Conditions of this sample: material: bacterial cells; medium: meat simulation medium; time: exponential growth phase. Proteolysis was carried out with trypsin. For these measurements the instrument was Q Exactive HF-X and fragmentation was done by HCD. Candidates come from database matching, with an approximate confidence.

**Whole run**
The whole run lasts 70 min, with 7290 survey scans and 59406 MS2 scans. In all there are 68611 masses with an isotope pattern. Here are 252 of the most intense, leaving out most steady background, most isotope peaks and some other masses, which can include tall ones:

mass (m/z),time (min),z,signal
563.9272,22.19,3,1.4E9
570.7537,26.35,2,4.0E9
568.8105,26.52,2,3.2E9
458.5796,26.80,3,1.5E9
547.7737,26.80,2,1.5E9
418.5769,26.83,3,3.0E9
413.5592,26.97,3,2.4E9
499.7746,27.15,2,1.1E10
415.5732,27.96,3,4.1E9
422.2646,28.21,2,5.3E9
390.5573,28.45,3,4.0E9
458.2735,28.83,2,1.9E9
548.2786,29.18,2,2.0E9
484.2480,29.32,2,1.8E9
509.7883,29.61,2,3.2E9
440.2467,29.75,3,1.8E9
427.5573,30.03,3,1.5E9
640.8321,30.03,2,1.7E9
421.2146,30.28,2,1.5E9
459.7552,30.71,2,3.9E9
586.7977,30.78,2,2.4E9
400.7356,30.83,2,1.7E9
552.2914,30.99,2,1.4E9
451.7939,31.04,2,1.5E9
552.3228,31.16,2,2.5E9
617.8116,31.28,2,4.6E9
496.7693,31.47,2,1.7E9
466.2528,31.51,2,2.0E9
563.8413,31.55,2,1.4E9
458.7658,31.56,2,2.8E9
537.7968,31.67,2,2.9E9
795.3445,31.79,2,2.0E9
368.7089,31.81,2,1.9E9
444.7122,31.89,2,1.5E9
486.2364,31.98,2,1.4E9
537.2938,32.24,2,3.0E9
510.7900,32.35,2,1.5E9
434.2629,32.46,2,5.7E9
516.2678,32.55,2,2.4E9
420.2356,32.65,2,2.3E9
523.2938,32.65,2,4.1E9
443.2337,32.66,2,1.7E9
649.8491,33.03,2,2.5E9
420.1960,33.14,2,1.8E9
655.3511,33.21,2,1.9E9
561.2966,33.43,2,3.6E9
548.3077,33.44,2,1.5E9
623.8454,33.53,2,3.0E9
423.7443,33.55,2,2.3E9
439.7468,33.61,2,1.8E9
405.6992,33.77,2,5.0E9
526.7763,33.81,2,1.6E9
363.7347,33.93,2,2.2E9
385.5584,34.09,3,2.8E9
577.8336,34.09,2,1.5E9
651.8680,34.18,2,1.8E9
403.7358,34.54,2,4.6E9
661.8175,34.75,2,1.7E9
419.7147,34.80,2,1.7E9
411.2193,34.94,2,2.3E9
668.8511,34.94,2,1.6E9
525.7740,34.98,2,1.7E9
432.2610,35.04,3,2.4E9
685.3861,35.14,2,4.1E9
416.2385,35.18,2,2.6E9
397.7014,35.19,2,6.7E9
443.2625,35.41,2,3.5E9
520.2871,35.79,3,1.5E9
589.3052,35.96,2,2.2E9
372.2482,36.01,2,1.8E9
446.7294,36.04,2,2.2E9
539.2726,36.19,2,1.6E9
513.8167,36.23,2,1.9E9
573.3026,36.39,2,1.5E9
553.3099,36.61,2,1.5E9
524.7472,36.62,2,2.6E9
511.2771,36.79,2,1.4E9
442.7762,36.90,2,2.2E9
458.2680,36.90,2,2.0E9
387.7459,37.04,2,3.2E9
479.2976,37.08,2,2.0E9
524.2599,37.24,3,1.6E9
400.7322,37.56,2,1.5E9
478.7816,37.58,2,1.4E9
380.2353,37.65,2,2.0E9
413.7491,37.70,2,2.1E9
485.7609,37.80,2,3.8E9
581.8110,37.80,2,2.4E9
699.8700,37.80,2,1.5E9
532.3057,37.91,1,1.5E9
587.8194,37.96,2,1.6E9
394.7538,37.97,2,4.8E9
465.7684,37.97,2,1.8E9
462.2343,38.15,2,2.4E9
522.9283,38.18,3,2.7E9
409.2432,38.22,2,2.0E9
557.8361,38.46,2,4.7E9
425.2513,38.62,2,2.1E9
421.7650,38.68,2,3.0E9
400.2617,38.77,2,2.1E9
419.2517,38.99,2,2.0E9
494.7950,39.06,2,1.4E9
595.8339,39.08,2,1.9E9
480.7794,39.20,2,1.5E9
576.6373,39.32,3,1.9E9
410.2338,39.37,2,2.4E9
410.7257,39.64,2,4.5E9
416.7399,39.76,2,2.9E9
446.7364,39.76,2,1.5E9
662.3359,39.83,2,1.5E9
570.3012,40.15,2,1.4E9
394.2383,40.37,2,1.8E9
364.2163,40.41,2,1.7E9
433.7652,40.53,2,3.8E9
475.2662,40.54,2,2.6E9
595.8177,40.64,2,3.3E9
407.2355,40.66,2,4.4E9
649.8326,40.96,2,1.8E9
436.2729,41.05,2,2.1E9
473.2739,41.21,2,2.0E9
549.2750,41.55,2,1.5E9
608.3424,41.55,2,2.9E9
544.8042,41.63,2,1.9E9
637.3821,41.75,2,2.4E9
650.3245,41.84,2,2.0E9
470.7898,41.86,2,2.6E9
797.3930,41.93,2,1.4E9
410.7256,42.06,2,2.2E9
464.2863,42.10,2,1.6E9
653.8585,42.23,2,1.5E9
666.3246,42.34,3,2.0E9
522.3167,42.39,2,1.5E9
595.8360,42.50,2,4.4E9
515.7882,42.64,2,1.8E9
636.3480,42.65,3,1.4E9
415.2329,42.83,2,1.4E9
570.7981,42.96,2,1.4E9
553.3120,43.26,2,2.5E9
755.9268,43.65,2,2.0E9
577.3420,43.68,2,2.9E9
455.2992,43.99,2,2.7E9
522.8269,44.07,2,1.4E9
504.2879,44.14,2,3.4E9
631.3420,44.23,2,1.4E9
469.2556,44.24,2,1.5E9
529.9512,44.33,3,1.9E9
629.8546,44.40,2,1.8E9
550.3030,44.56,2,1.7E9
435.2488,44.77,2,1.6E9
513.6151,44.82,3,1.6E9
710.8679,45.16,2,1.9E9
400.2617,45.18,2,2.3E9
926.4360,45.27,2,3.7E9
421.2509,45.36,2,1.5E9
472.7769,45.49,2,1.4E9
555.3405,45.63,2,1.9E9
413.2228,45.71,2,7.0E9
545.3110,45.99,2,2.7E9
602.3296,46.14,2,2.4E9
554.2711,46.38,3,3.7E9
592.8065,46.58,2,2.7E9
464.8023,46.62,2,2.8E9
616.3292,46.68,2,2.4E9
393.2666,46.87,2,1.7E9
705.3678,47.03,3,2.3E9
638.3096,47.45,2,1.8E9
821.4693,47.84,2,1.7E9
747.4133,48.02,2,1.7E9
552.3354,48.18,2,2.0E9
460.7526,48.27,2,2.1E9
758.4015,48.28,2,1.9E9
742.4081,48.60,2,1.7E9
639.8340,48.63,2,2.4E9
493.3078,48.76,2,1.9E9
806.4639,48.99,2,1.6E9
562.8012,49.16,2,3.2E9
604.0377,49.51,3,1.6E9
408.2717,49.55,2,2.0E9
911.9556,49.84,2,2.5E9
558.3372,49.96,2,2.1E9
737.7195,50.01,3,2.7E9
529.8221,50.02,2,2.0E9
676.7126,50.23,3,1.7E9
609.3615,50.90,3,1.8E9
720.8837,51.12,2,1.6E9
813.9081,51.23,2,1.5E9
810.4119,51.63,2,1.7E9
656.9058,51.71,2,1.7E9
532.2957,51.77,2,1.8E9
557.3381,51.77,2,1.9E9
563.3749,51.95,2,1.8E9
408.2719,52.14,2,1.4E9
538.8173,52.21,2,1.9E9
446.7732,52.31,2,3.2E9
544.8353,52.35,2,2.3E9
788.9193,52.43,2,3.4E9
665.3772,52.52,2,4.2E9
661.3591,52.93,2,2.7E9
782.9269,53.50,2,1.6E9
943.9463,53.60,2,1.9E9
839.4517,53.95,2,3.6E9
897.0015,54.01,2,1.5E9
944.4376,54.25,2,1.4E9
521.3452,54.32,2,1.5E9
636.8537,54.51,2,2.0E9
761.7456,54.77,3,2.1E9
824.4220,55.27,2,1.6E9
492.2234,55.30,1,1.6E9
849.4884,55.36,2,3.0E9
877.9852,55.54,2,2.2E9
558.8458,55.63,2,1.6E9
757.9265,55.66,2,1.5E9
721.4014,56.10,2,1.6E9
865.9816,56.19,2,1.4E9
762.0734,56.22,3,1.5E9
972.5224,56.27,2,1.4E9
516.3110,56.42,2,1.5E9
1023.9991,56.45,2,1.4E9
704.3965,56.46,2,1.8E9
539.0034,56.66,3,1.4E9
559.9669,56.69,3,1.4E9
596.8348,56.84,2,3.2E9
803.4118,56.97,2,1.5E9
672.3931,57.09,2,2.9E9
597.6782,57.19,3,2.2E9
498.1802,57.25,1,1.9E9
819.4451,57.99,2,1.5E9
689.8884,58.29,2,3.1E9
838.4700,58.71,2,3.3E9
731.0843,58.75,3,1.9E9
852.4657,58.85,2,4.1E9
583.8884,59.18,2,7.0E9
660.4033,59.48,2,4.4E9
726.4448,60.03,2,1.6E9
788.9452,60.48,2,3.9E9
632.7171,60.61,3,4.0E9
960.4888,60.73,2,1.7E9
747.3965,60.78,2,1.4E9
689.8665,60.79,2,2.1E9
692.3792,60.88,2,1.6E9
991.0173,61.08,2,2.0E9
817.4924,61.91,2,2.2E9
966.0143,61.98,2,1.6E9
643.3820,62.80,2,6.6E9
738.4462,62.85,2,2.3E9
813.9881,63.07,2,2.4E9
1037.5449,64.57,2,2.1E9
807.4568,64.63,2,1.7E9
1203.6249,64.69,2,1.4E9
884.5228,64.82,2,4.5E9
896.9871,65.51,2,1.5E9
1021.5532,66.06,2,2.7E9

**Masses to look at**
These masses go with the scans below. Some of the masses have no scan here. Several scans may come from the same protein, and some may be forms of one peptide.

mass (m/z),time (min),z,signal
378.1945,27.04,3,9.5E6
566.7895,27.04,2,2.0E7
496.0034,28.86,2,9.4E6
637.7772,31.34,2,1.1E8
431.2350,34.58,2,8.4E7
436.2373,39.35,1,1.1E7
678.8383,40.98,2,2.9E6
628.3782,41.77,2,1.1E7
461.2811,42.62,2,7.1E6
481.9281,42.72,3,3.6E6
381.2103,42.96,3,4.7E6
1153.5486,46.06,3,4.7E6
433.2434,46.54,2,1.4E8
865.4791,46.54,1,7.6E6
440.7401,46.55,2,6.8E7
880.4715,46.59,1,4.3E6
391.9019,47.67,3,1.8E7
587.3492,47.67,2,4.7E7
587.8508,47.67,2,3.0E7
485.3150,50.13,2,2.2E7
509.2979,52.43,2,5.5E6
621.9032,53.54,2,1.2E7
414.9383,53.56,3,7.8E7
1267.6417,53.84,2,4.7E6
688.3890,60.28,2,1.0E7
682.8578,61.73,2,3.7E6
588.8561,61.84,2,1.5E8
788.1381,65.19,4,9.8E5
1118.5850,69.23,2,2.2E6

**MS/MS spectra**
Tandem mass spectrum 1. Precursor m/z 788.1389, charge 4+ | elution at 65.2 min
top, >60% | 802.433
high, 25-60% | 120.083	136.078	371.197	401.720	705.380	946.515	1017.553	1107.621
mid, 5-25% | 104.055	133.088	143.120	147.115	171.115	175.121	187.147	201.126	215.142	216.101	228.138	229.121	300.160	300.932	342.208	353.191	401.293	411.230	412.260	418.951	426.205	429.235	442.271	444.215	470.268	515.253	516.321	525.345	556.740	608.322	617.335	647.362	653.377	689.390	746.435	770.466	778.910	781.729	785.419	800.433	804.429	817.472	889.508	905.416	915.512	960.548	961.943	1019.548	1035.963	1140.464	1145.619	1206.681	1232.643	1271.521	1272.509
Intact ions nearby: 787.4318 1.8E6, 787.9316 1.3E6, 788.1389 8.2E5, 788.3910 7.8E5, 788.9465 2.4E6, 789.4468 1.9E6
Candidates, best first: unassigned

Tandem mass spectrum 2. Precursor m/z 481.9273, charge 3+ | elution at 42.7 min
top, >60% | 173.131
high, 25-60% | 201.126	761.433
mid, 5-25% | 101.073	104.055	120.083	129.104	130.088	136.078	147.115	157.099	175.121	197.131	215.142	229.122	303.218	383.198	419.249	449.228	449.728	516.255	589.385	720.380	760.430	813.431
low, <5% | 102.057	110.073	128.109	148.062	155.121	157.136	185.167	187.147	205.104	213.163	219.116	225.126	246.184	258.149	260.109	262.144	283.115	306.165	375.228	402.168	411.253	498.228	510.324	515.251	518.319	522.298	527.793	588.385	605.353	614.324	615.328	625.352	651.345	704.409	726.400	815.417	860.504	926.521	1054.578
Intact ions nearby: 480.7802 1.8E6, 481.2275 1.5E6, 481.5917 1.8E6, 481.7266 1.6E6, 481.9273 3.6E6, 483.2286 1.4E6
Candidates, best first: none found

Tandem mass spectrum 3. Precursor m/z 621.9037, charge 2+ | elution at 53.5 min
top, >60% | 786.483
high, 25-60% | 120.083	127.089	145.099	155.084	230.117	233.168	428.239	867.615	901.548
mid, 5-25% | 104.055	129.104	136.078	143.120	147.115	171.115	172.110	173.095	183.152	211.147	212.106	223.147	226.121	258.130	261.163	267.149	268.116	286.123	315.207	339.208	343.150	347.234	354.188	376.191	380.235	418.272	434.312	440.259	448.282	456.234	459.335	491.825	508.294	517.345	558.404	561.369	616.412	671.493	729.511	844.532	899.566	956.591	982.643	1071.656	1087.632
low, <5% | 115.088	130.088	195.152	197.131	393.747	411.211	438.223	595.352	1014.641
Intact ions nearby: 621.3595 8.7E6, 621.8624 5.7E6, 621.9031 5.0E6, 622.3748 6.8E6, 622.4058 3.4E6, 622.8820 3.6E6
Candidates, best first: {"FLDPVIVALKK": "near certain, 99%"}
Peak identities: 147.115 = y1; 459.335 = y4; 558.404 = y5; 671.493 = y6; 867.615 = y8; 434.312 = y8(2+); 982.643 = y9; 491.825 = y9(2+); 261.163 = b2; 376.191 = b3; 129.104 = y1-H2O; 130.088 = y1-NH3; 233.168 = a2; 120.083 = imm F
Further peaks fit a co-eluting peptide: GPMGLPQLTSIK, charge 2, m/z 621.36; its peaks: 155.084 = b2; 343.150 = b4; 347.234 = y3; 448.282 = y4; 456.234 = b5; 561.369 = y5; 786.483 = y7; 899.566 = y8; 956.591 = y9; 1087.632 = y10

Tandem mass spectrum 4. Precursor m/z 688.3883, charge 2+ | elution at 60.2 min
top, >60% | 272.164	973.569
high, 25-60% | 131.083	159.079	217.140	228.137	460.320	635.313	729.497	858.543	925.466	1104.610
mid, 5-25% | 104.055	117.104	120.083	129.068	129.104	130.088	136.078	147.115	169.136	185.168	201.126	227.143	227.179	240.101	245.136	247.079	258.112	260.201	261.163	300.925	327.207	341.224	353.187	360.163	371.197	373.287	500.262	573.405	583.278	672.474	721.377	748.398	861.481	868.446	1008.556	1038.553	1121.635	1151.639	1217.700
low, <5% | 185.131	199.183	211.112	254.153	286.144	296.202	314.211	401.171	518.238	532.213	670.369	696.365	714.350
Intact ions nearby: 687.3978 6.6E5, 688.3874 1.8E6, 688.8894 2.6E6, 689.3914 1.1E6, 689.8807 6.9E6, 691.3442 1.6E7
Candidates, best first: {"SALMDEGVISLLK": "near certain, 99%"}
Peak identities: 147.115 = y1; 260.201 = y2; 373.287 = y3; 460.320 = y4; 573.405 = y5; 672.474 = y6; 729.497 = y7; 858.543 = y8; 973.569 = y9; 1104.610 = y10; 1217.700 = y11; 159.079 = b2; 272.164 = b3; 518.238 = b5; 129.104 = y1-H2O; 130.088 = y1-NH3; 254.153 = b3-H2O; 131.083 = a2; 185.131 = internal-AL; 199.183 = internal-LL-CO; 201.126 = internal-IS; 217.140 = internal-LM-CO; 227.179 = internal-LL; 245.136 = internal-LM; 247.079 = internal-MD; 286.144 = internal-EGV; 296.202 = internal-ISL-H2O; 314.211 = internal-ISL; 360.163 = internal-LMD; 401.171 = internal-DEGV; 104.055 = imm M

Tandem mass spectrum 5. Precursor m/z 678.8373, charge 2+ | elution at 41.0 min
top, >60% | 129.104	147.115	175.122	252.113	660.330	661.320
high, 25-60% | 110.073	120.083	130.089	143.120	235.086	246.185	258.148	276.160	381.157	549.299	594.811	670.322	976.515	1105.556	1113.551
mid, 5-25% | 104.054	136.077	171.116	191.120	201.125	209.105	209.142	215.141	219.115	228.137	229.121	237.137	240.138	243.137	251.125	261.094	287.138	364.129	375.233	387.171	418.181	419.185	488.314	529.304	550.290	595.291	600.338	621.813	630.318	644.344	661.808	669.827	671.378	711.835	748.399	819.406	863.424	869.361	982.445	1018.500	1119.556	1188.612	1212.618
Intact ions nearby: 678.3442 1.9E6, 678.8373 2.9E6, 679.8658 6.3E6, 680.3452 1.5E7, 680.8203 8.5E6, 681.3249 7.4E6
Candidates, best first: {"NHEIDMELVEK": "near certain, 99%"}
Peak identities: 147.115 = y1; 276.160 = y2; 375.233 = y3; 488.314 = y4; 748.399 = y6; 863.424 = y7; 976.515 = y8; 1105.556 = y9; 621.813 = y10(2+); 252.113 = b2; 381.157 = b3; 869.361 = b7; 982.445 = b8; 129.104 = y1-H2O; 130.089 = y1-NH3; 258.148 = y2-H2O; 600.338 = y5-NH3; 235.086 = b2-NH3; 364.129 = b3-NH3; 669.827 = prec-H2O(2+); 670.322 = prec-NH3(2+); 104.054 = imm M; 110.073 = imm H

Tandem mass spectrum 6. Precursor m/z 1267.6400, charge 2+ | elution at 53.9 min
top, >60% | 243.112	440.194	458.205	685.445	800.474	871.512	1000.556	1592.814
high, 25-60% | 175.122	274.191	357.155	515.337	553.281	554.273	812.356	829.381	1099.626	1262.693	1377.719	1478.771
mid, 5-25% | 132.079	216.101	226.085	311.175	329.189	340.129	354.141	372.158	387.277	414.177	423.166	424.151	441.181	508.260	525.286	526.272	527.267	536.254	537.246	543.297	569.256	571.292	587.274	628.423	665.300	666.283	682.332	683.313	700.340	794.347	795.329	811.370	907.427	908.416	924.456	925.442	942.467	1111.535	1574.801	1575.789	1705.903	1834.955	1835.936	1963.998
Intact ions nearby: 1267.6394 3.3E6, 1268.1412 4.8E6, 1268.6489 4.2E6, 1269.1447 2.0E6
Candidates, best first: {"NQNTIEEINTDYVEAN(deam)GIQIVR": "near certain, 99%"}
Peak identities: 175.122 = y1; 274.191 = y2; 387.277 = y3; 515.337 = y4; 628.423 = y5; 685.445 = y6; 800.474 = y7; 871.512 = y8; 1000.556 = y9; 1099.626 = y10; 1262.693 = y11; 1377.719 = y12; 1478.771 = y13; 1592.814 = y14; 1705.903 = y15; 1834.955 = y16; 1963.998 = y17; 243.112 = b2; 357.155 = b3; 458.205 = b4; 571.292 = b5; 700.340 = b6; 829.381 = b7; 942.467 = b8; 1574.801 = y14-H2O; 1575.789 = y14-NH3; 226.085 = b2-NH3; 340.129 = b3-NH3; 440.194 = b4-H2O; 441.181 = b4-NH3; 553.281 = b5-H2O; 682.332 = b6-H2O; 683.313 = b6-NH3; 811.370 = b7-H2O; 812.356 = b7-NH3; 924.456 = b8-H2O; 925.442 = b8-NH3; 543.297 = a5; 216.101 = internal-NT; 311.175 = internal-NTI-H2O; 329.189 = internal-NTI

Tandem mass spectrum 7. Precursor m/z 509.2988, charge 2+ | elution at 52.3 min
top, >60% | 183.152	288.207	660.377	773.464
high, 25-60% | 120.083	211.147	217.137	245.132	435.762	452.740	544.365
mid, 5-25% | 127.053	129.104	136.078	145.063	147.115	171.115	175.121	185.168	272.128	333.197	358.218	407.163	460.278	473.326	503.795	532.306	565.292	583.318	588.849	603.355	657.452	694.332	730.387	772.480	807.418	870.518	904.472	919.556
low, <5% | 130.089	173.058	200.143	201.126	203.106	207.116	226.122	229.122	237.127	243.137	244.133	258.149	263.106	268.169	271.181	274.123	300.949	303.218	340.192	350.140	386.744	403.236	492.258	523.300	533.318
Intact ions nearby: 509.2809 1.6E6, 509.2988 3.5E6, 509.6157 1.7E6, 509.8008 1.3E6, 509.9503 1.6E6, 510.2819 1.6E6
Candidates, best first: {"FPIGSIDIR": "near certain, 99%"}
Peak identities: 175.121 = y1; 288.207 = y2; 403.236 = y3; 603.355 = y5; 660.377 = y6; 773.464 = y7; 870.518 = y8; 435.762 = y8(2+); 245.132 = b2; 358.218 = b3; 730.387 = b7; 271.181 = y2-NH3; 217.137 = a2; 127.053 = internal-GS-H2O; 145.063 = internal-GS; 171.115 = internal-IG; 183.152 = internal-PI-CO; 201.126 = internal-SI; 211.147 = internal-PI; 229.122 = internal-ID; 258.149 = internal-IGS; 268.169 = internal-PIG; 583.318 = internal-PIGSID; 120.083 = imm F

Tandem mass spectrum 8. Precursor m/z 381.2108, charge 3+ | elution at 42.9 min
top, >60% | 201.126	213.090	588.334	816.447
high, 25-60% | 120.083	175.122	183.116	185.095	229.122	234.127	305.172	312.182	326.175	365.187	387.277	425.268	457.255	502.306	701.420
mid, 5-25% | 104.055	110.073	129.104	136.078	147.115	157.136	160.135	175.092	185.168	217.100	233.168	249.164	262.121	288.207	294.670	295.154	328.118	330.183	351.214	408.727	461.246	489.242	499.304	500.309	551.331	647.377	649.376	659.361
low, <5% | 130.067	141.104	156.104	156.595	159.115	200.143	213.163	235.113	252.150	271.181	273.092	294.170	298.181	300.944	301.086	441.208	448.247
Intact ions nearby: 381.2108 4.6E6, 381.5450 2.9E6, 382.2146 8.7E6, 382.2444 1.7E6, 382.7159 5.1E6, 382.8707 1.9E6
Candidates, best first: {"LDPDIYLHR": "near certain, 99%"}
Peak identities: 175.122 = y1; 312.182 = y2; 156.595 = y2(2+); 425.268 = y3; 588.334 = y4; 294.670 = y4(2+); 701.420 = y5; 351.214 = y5(2+); 816.447 = y6; 408.727 = y6(2+); 457.255 = y7(2+); 305.172 = y7(3+); 229.122 = b2; 326.175 = b3; 441.208 = b4; 294.170 = y2-H2O; 295.154 = y2-NH3; 448.247 = y7-H2O(2+); 201.126 = a2; 298.181 = a3; 185.095 = internal-DP-CO; 213.090 = internal-DP; 328.118 = internal-DPD; 489.242 = internal-PDIY; 110.073 = imm H; 136.078 = imm Y

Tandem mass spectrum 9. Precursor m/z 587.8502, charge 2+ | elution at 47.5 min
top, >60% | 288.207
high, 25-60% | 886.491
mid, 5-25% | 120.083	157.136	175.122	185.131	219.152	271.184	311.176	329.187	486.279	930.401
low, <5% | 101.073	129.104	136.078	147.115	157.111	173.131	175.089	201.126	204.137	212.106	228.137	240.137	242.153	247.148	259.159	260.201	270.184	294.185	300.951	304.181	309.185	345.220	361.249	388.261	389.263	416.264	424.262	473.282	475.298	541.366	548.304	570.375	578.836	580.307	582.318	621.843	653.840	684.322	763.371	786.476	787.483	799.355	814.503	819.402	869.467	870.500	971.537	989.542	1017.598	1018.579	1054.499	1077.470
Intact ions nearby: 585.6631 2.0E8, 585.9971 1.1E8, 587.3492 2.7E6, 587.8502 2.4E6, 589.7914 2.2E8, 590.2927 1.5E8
Candidates, best first: {"RFPIGSIDIR via the M+1 peak": "long shot, 35%", "none of these": "likely, 65%"}
Peak identities: 175.122 = y1; 288.207 = y2; 304.181 = b2; 886.491 = b8; 157.111 = y1-H2O; 869.467 = b8-NH3; 578.836 = prec-NH3(2+); 173.131 = internal-SI-CO; 201.126 = internal-SI; 120.083 = imm F

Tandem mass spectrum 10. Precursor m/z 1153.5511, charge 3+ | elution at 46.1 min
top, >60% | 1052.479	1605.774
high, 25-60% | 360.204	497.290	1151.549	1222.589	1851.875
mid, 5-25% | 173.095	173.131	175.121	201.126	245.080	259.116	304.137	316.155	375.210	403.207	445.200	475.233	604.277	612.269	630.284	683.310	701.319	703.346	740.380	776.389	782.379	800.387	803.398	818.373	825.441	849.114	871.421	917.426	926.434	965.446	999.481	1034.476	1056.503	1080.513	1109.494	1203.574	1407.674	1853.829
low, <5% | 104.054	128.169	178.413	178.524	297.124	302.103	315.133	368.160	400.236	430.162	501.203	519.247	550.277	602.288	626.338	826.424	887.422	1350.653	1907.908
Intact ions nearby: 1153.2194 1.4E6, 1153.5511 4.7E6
Candidates, best first: no peptide assigned

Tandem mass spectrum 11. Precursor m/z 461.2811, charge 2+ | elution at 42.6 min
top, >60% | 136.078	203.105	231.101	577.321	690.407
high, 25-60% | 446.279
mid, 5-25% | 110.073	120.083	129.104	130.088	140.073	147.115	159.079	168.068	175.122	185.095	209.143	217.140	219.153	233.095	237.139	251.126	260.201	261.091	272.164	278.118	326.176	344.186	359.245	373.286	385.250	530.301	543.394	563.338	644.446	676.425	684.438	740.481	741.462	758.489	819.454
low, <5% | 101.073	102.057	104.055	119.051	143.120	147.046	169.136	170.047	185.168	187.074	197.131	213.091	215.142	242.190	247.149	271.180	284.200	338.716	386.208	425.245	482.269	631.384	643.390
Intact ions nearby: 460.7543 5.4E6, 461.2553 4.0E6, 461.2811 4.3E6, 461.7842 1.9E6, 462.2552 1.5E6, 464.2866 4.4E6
Candidates, best first: {"YNTGIILK": "near certain, 99%"}
Peak identities: 147.115 = y1; 260.201 = y2; 373.286 = y3; 543.394 = y5; 644.446 = y6; 758.489 = y7; 278.118 = b2; 129.104 = y1-H2O; 130.088 = y1-NH3; 242.190 = y2-H2O; 740.481 = y7-H2O; 741.462 = y7-NH3; 261.091 = b2-NH3; 272.164 = internal-TGI; 284.200 = internal-GII; 385.250 = internal-TGII; 386.208 = internal-NTGI; 136.078 = imm Y

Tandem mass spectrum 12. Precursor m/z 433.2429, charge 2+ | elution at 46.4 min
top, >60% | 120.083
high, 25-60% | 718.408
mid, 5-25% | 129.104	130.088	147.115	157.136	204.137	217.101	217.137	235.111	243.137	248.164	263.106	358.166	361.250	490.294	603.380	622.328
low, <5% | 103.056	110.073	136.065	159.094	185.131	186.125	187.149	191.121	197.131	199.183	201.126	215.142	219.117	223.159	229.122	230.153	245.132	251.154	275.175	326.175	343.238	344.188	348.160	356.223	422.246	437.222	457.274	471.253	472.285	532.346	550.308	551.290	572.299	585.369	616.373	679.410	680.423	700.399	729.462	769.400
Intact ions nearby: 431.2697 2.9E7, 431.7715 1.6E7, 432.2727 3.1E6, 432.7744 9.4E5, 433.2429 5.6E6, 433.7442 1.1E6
Candidates, best first: {"FDIELTK": "near certain, 99%"}
Peak identities: 147.115 = y1; 248.164 = y2; 361.250 = y3; 490.294 = y4; 603.380 = y5; 718.408 = y6; 263.106 = b2; 129.104 = y1-H2O; 130.088 = y1-NH3; 230.153 = y2-H2O; 343.238 = y3-H2O; 472.285 = y4-H2O; 585.369 = y5-H2O; 700.399 = y6-H2O; 235.111 = a2; 187.149 = internal-LT-CO; 197.131 = internal-LT-H2O; 201.126 = internal-DI-CO; 215.142 = internal-LT; 229.122 = internal-DI; 243.137 = internal-IE; 326.175 = internal-ELT-H2O; 344.188 = internal-ELT; 356.223 = internal-IEL; 358.166 = internal-DIE; 457.274 = internal-IELT; 471.253 = internal-DIEL; 120.083 = imm F

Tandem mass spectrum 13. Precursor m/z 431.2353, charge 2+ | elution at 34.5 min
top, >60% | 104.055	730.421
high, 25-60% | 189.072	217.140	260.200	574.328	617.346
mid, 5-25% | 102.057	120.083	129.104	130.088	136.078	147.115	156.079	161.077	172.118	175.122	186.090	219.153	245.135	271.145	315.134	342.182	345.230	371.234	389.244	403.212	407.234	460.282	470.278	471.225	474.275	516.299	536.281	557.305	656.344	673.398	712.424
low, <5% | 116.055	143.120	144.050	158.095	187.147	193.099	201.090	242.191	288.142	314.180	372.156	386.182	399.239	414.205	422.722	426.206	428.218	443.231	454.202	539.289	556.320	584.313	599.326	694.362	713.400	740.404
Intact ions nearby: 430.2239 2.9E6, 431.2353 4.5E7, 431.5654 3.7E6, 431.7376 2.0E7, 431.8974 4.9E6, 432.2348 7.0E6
Candidates, best first: {"MGVNAELK": "near certain, 99%"}
Peak identities: 147.115 = y1; 260.200 = y2; 389.244 = y3; 460.282 = y4; 574.328 = y5; 673.398 = y6; 730.421 = y7; 189.072 = b2; 288.142 = b3; 129.104 = y1-H2O; 130.088 = y1-NH3; 242.191 = y2-H2O; 371.234 = y3-H2O; 556.320 = y5-H2O; 557.305 = y5-NH3; 713.400 = y7-NH3; 161.077 = a2; 422.722 = prec-NH3(2+); 158.095 = internal-NA-CO; 186.090 = internal-NA; 201.090 = internal-AE; 271.145 = internal-GVN; 315.134 = internal-NAE; 342.182 = internal-GVNA; 414.205 = internal-VNAE; 428.218 = internal-NAEL; 102.057 = imm E; 104.055 = imm M
Further peaks fit a co-eluting peptide: RLEAEGYEGIR, charge 3, m/z 431.56; its peaks: 175.122 = y1; 345.230 = y3; 399.239 = b3; 470.278 = b4; 474.275 = y4; 599.326 = b5; 656.344 = b6; 694.362 = y6

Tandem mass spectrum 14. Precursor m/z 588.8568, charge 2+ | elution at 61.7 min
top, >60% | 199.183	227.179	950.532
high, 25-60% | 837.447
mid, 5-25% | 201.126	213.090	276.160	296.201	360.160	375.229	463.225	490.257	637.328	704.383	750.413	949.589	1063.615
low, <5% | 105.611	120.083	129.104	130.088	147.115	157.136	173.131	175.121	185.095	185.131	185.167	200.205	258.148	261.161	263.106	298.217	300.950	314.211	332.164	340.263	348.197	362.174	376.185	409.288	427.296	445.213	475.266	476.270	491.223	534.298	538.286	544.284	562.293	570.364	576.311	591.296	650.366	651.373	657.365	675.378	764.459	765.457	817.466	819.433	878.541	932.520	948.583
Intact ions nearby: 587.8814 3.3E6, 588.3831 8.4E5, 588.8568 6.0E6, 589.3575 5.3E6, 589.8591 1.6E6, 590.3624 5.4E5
Candidates, best first: {"LLLSIFDVEK": "near certain, 99%"}
Peak identities: 147.115 = y1; 276.160 = y2; 375.229 = y3; 490.257 = y4; 637.328 = y5; 750.413 = y6; 837.447 = y7; 950.532 = y8; 1063.615 = y9; 227.179 = b2; 340.263 = b3; 427.296 = b4; 129.104 = y1-H2O; 130.088 = y1-NH3; 258.148 = y2-H2O; 819.433 = y7-H2O; 932.520 = y8-H2O; 409.288 = b4-H2O; 199.183 = a2; 173.131 = internal-LS-CO; 201.126 = internal-LS; 261.161 = internal-IF; 263.106 = internal-FD; 296.201 = internal-LLS-H2O; 314.211 = internal-LLS; 348.197 = internal-SIF; 362.174 = internal-FDV; 463.225 = internal-SIFD; 491.223 = internal-FDVE; 120.083 = imm F

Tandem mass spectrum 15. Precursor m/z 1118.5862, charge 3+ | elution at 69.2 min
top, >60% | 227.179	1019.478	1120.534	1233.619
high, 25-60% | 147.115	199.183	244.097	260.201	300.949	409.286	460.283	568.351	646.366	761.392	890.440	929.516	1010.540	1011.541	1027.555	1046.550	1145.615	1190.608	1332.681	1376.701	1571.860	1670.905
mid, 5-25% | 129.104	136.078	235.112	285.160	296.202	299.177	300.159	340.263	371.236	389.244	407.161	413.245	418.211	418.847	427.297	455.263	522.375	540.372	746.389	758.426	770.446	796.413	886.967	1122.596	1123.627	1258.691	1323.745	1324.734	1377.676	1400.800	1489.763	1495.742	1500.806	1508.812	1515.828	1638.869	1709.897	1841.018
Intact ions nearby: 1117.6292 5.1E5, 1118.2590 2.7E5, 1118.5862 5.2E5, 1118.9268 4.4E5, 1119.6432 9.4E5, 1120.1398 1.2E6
Relative to scan 14, the neutral mass is about 2177.04 Da heavier. The peaks in common include scan 14's b2, b3, b4 and y1.
Candidates, best first: {"LLLSIFDVEKIEDVN(deam)EYVLTEEDWAEIK": "toss-up, 55%", "LLLSIFDVEKIEDVNEYVLTEEDWAEIK via the M+1 peak": "long shot, 35%"}
The 1 Da shift has two readings: isotope or deamidation.
Peak identities, assuming the first: 147.115 = y1; 260.201 = y2; 389.244 = y3; 460.283 = y4; 646.366 = y5; 761.392 = y6; 890.440 = y7; 1019.478 = y8; 1120.534 = y9; 1233.619 = y10; 1332.681 = y11; 1495.742 = y12; 227.179 = b2; 340.263 = b3; 427.297 = b4; 540.372 = b5; 1400.800 = b12; 1515.828 = b13; 758.426 = b13(2+); 1011.541 = b17(2+); 129.104 = y1-H2O; 371.236 = y3-H2O; 409.286 = b4-H2O; 522.375 = b5-H2O; 199.183 = a2; 136.078 = imm Y

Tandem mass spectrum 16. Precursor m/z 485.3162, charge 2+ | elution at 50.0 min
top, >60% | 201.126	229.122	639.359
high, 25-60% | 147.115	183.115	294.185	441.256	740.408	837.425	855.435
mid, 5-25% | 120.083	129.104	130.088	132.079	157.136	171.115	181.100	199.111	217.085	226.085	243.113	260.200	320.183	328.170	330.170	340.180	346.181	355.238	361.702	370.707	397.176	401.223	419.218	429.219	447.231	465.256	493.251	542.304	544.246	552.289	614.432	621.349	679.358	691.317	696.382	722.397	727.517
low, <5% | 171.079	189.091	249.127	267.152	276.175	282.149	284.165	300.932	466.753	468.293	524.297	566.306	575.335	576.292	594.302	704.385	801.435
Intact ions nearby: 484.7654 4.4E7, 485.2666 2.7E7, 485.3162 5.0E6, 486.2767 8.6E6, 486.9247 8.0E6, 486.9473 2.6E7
Candidates, best first: {"NQLQLLIK": "very likely, 90%"}
Peak identities: 147.115 = y1; 260.200 = y2; 614.432 = y5; 727.517 = y6; 243.113 = b2; 129.104 = y1-H2O; 130.088 = y1-NH3; 226.085 = b2-NH3

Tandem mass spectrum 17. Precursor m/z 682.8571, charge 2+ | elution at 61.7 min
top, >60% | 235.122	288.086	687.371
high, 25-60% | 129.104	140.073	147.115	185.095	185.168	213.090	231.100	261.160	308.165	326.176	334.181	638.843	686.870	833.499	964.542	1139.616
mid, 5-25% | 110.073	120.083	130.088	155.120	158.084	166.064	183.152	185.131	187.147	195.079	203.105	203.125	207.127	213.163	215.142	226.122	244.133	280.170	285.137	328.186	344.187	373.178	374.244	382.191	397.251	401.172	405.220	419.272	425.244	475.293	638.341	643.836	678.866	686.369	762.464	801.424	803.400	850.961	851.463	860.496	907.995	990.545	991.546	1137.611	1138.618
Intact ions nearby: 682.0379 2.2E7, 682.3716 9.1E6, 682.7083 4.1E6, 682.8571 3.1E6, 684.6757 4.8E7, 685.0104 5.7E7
Candidates, best first: {"N(deam)GDLMAFNQLLK": "very likely, 85%", "none of these": "long shot, 15%"}
Peak identities: 147.115 = y1; 762.464 = y6; 833.499 = y7; 964.542 = y8; 288.086 = b3; 401.172 = b4; 129.104 = y1-H2O; 130.088 = y1-NH3; 373.178 = a4; 120.083 = imm F

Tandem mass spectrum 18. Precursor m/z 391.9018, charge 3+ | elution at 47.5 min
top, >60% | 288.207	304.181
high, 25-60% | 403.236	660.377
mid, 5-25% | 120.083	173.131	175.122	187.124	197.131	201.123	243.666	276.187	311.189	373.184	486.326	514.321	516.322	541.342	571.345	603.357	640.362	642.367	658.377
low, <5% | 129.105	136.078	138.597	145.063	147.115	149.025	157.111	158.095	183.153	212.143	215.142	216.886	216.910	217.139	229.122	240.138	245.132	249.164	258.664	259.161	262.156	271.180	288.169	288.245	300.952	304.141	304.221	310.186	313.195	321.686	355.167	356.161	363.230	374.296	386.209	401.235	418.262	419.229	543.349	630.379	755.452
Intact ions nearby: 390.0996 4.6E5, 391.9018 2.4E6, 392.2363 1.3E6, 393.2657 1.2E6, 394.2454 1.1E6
Against scan 7, the neutral mass is about 156.10 Da heavier. The peaks in common include that scan's y1, y2, y3, y5 and y6. Moved by the same mass: that scan's b2 to 401.235 (b3 here), b3 to 514.321 (b4 here).
Candidates, best first: {"RFPIGSIDIR": "near certain, 99%"}
Peak identities: 175.122 = y1; 288.207 = y2; 403.236 = y3; 516.322 = y4; 258.664 = y4(2+); 603.357 = y5; 660.377 = y6; 304.181 = b2; 401.235 = b3; 201.123 = b3(2+); 514.321 = b4; 571.345 = b5; 658.377 = b6; 157.111 = y1-H2O; 158.095 = y1-NH3; 271.180 = y2-NH3; 386.209 = y3-NH3; 642.367 = y6-H2O; 321.686 = y6-H2O(2+); 755.452 = y7-H2O; 640.362 = b6-H2O; 276.187 = a2; 486.326 = a4; 543.349 = a5; 630.379 = a6; 145.063 = internal-GS; 229.122 = internal-ID; 245.132 = internal-FP; 120.083 = imm F

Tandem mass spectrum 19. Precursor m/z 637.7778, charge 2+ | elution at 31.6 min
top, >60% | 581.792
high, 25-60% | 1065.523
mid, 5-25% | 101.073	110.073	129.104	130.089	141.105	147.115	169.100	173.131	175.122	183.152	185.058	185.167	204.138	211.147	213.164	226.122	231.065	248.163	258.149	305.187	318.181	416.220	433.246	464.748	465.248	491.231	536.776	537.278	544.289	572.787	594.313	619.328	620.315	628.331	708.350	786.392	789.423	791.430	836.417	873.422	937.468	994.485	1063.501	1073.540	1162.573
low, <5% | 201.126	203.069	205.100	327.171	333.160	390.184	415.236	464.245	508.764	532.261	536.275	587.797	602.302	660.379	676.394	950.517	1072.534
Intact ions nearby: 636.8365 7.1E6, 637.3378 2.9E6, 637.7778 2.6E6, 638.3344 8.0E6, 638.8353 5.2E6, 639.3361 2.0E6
Candidates, best first: {"DDGNSFSNYQK": "very likely, 90%"}
Peak identities: 147.115 = y1; 786.392 = y6; 873.422 = y7; 231.065 = b2; 130.089 = y1-NH3; 258.149 = y2-NH3; 203.069 = a2

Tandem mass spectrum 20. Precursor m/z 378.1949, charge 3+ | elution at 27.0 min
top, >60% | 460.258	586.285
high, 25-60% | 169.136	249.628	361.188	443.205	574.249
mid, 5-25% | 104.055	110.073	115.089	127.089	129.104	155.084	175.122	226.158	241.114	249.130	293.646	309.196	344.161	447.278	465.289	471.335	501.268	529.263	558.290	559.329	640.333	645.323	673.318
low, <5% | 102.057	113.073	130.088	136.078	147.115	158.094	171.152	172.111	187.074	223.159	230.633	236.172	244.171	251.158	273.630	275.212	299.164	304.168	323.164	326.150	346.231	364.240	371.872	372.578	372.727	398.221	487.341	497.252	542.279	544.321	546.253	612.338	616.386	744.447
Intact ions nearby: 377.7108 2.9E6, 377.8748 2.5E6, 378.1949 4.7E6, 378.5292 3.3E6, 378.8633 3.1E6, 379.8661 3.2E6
Candidates, best first: {"GRNDMVVGER": "near certain, 99%"}
Peak identities: 175.122 = y1; 304.168 = y2; 361.188 = y3; 460.258 = y4; 230.633 = y4(2+); 559.329 = y5; 443.205 = b4; 574.249 = b5; 673.318 = b6; 158.094 = y1-NH3; 344.161 = y3-NH3; 546.253 = a5; 645.323 = a6; 187.074 = internal-GE; 102.057 = imm E; 104.055 = imm M

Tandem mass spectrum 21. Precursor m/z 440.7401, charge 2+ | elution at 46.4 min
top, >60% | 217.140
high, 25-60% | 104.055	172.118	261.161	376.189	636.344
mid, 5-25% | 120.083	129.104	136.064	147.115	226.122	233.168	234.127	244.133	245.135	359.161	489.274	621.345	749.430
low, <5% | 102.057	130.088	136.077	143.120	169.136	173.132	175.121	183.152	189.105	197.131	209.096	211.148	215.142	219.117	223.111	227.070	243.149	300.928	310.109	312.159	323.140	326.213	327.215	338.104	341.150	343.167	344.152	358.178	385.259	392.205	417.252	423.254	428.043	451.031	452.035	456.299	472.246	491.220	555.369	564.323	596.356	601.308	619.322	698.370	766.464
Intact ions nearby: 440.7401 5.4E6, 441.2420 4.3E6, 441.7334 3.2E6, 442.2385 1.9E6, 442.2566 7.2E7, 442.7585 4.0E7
Candidates, best first: {"MLFIDNK": "near certain, 99%"}
Peak identities: 147.115 = y1; 261.161 = y2; 376.189 = y3; 489.274 = y4; 636.344 = y5; 749.430 = y6; 245.135 = b2; 392.205 = b3; 129.104 = y1-H2O; 130.088 = y1-NH3; 243.149 = y2-H2O; 244.133 = y2-NH3; 358.178 = y3-H2O; 359.161 = y3-NH3; 472.246 = y4-NH3; 619.322 = y5-NH3; 217.140 = a2; 343.167 = internal-IDN; 104.055 = imm M; 120.083 = imm F

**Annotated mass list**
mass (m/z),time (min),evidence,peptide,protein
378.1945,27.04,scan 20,GRNDMVVGER,lplJ
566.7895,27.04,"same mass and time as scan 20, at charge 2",GRNDMVVGER,lplJ
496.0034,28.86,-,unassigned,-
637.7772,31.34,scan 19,DDGNSFSNYQK,lplJ
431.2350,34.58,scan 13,MGVNAELK,lplJ
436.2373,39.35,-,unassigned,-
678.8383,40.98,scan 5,NHEIDMELVEK,licT
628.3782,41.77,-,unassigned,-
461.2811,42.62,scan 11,YNTGIILK,licT
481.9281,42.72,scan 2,unassigned,-
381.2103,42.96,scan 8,LDPDIYLHR,opuCA
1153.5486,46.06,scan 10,unassigned,-
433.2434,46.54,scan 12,FDIELTK,lplJ
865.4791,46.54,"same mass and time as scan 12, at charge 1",FDIELTK,lplJ
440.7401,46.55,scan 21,MLFIDNK,lplJ
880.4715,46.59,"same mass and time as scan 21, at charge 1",MLFIDNK,lplJ
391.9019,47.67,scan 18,RFPIGSIDIR,lplJ
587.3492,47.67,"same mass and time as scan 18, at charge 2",RFPIGSIDIR,lplJ
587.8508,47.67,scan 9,RFPIGSIDIR via the M+1 peak (only a guess),"lplJ, if the peptide is right"
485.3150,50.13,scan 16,NQLQLLIK,opuCA
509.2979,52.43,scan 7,FPIGSIDIR,lplJ
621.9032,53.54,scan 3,FLDPVIVALKK,lplJ
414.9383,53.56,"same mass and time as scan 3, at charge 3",FLDPVIVALKK,lplJ
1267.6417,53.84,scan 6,NQNTIEEINTDYVEAN(deam)GIQIVR,lplJ
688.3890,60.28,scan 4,SALMDEGVISLLK,Antitermination protein BlgG (A0A1D2KK67)
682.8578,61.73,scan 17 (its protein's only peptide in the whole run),N(deam)GDLMAFNQLLK,RNA polymerase sigma factor SigS (A0A291KGJ0) (rests on one peptide)
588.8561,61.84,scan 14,LLLSIFDVEK,lplJ
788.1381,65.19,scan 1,unassigned,-
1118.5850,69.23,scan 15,LLLSIFDVEKIEDVN(deam)EYVLTEEDWAEIK (uncertain),lplJ

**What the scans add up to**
- Scans 3, 6, 7, 12, 13, 14, 15, 18, 19, 20 and 21: 11 peptides of lipoate--protein ligase (lplJ, A0A1D2LUD1). These scans cover residues 1-7, 47-68, 91-130, 202-229 and 249-265 of its 331 residues. Scan 9 may belong here too.
- Scans 5 and 11: 2 peptides of Transcription antiterminator BglG (licT, A0A1D2KEQ0). These scans cover residues 36-46 and 108-115 of its 277 residues.
- Scans 8 and 16: 2 peptides of Carnitine transport ATP-binding protein OpuCA (opuCA, A0A1D2LR35). These scans cover residues 123-131 and 172-179 of its 317 residues.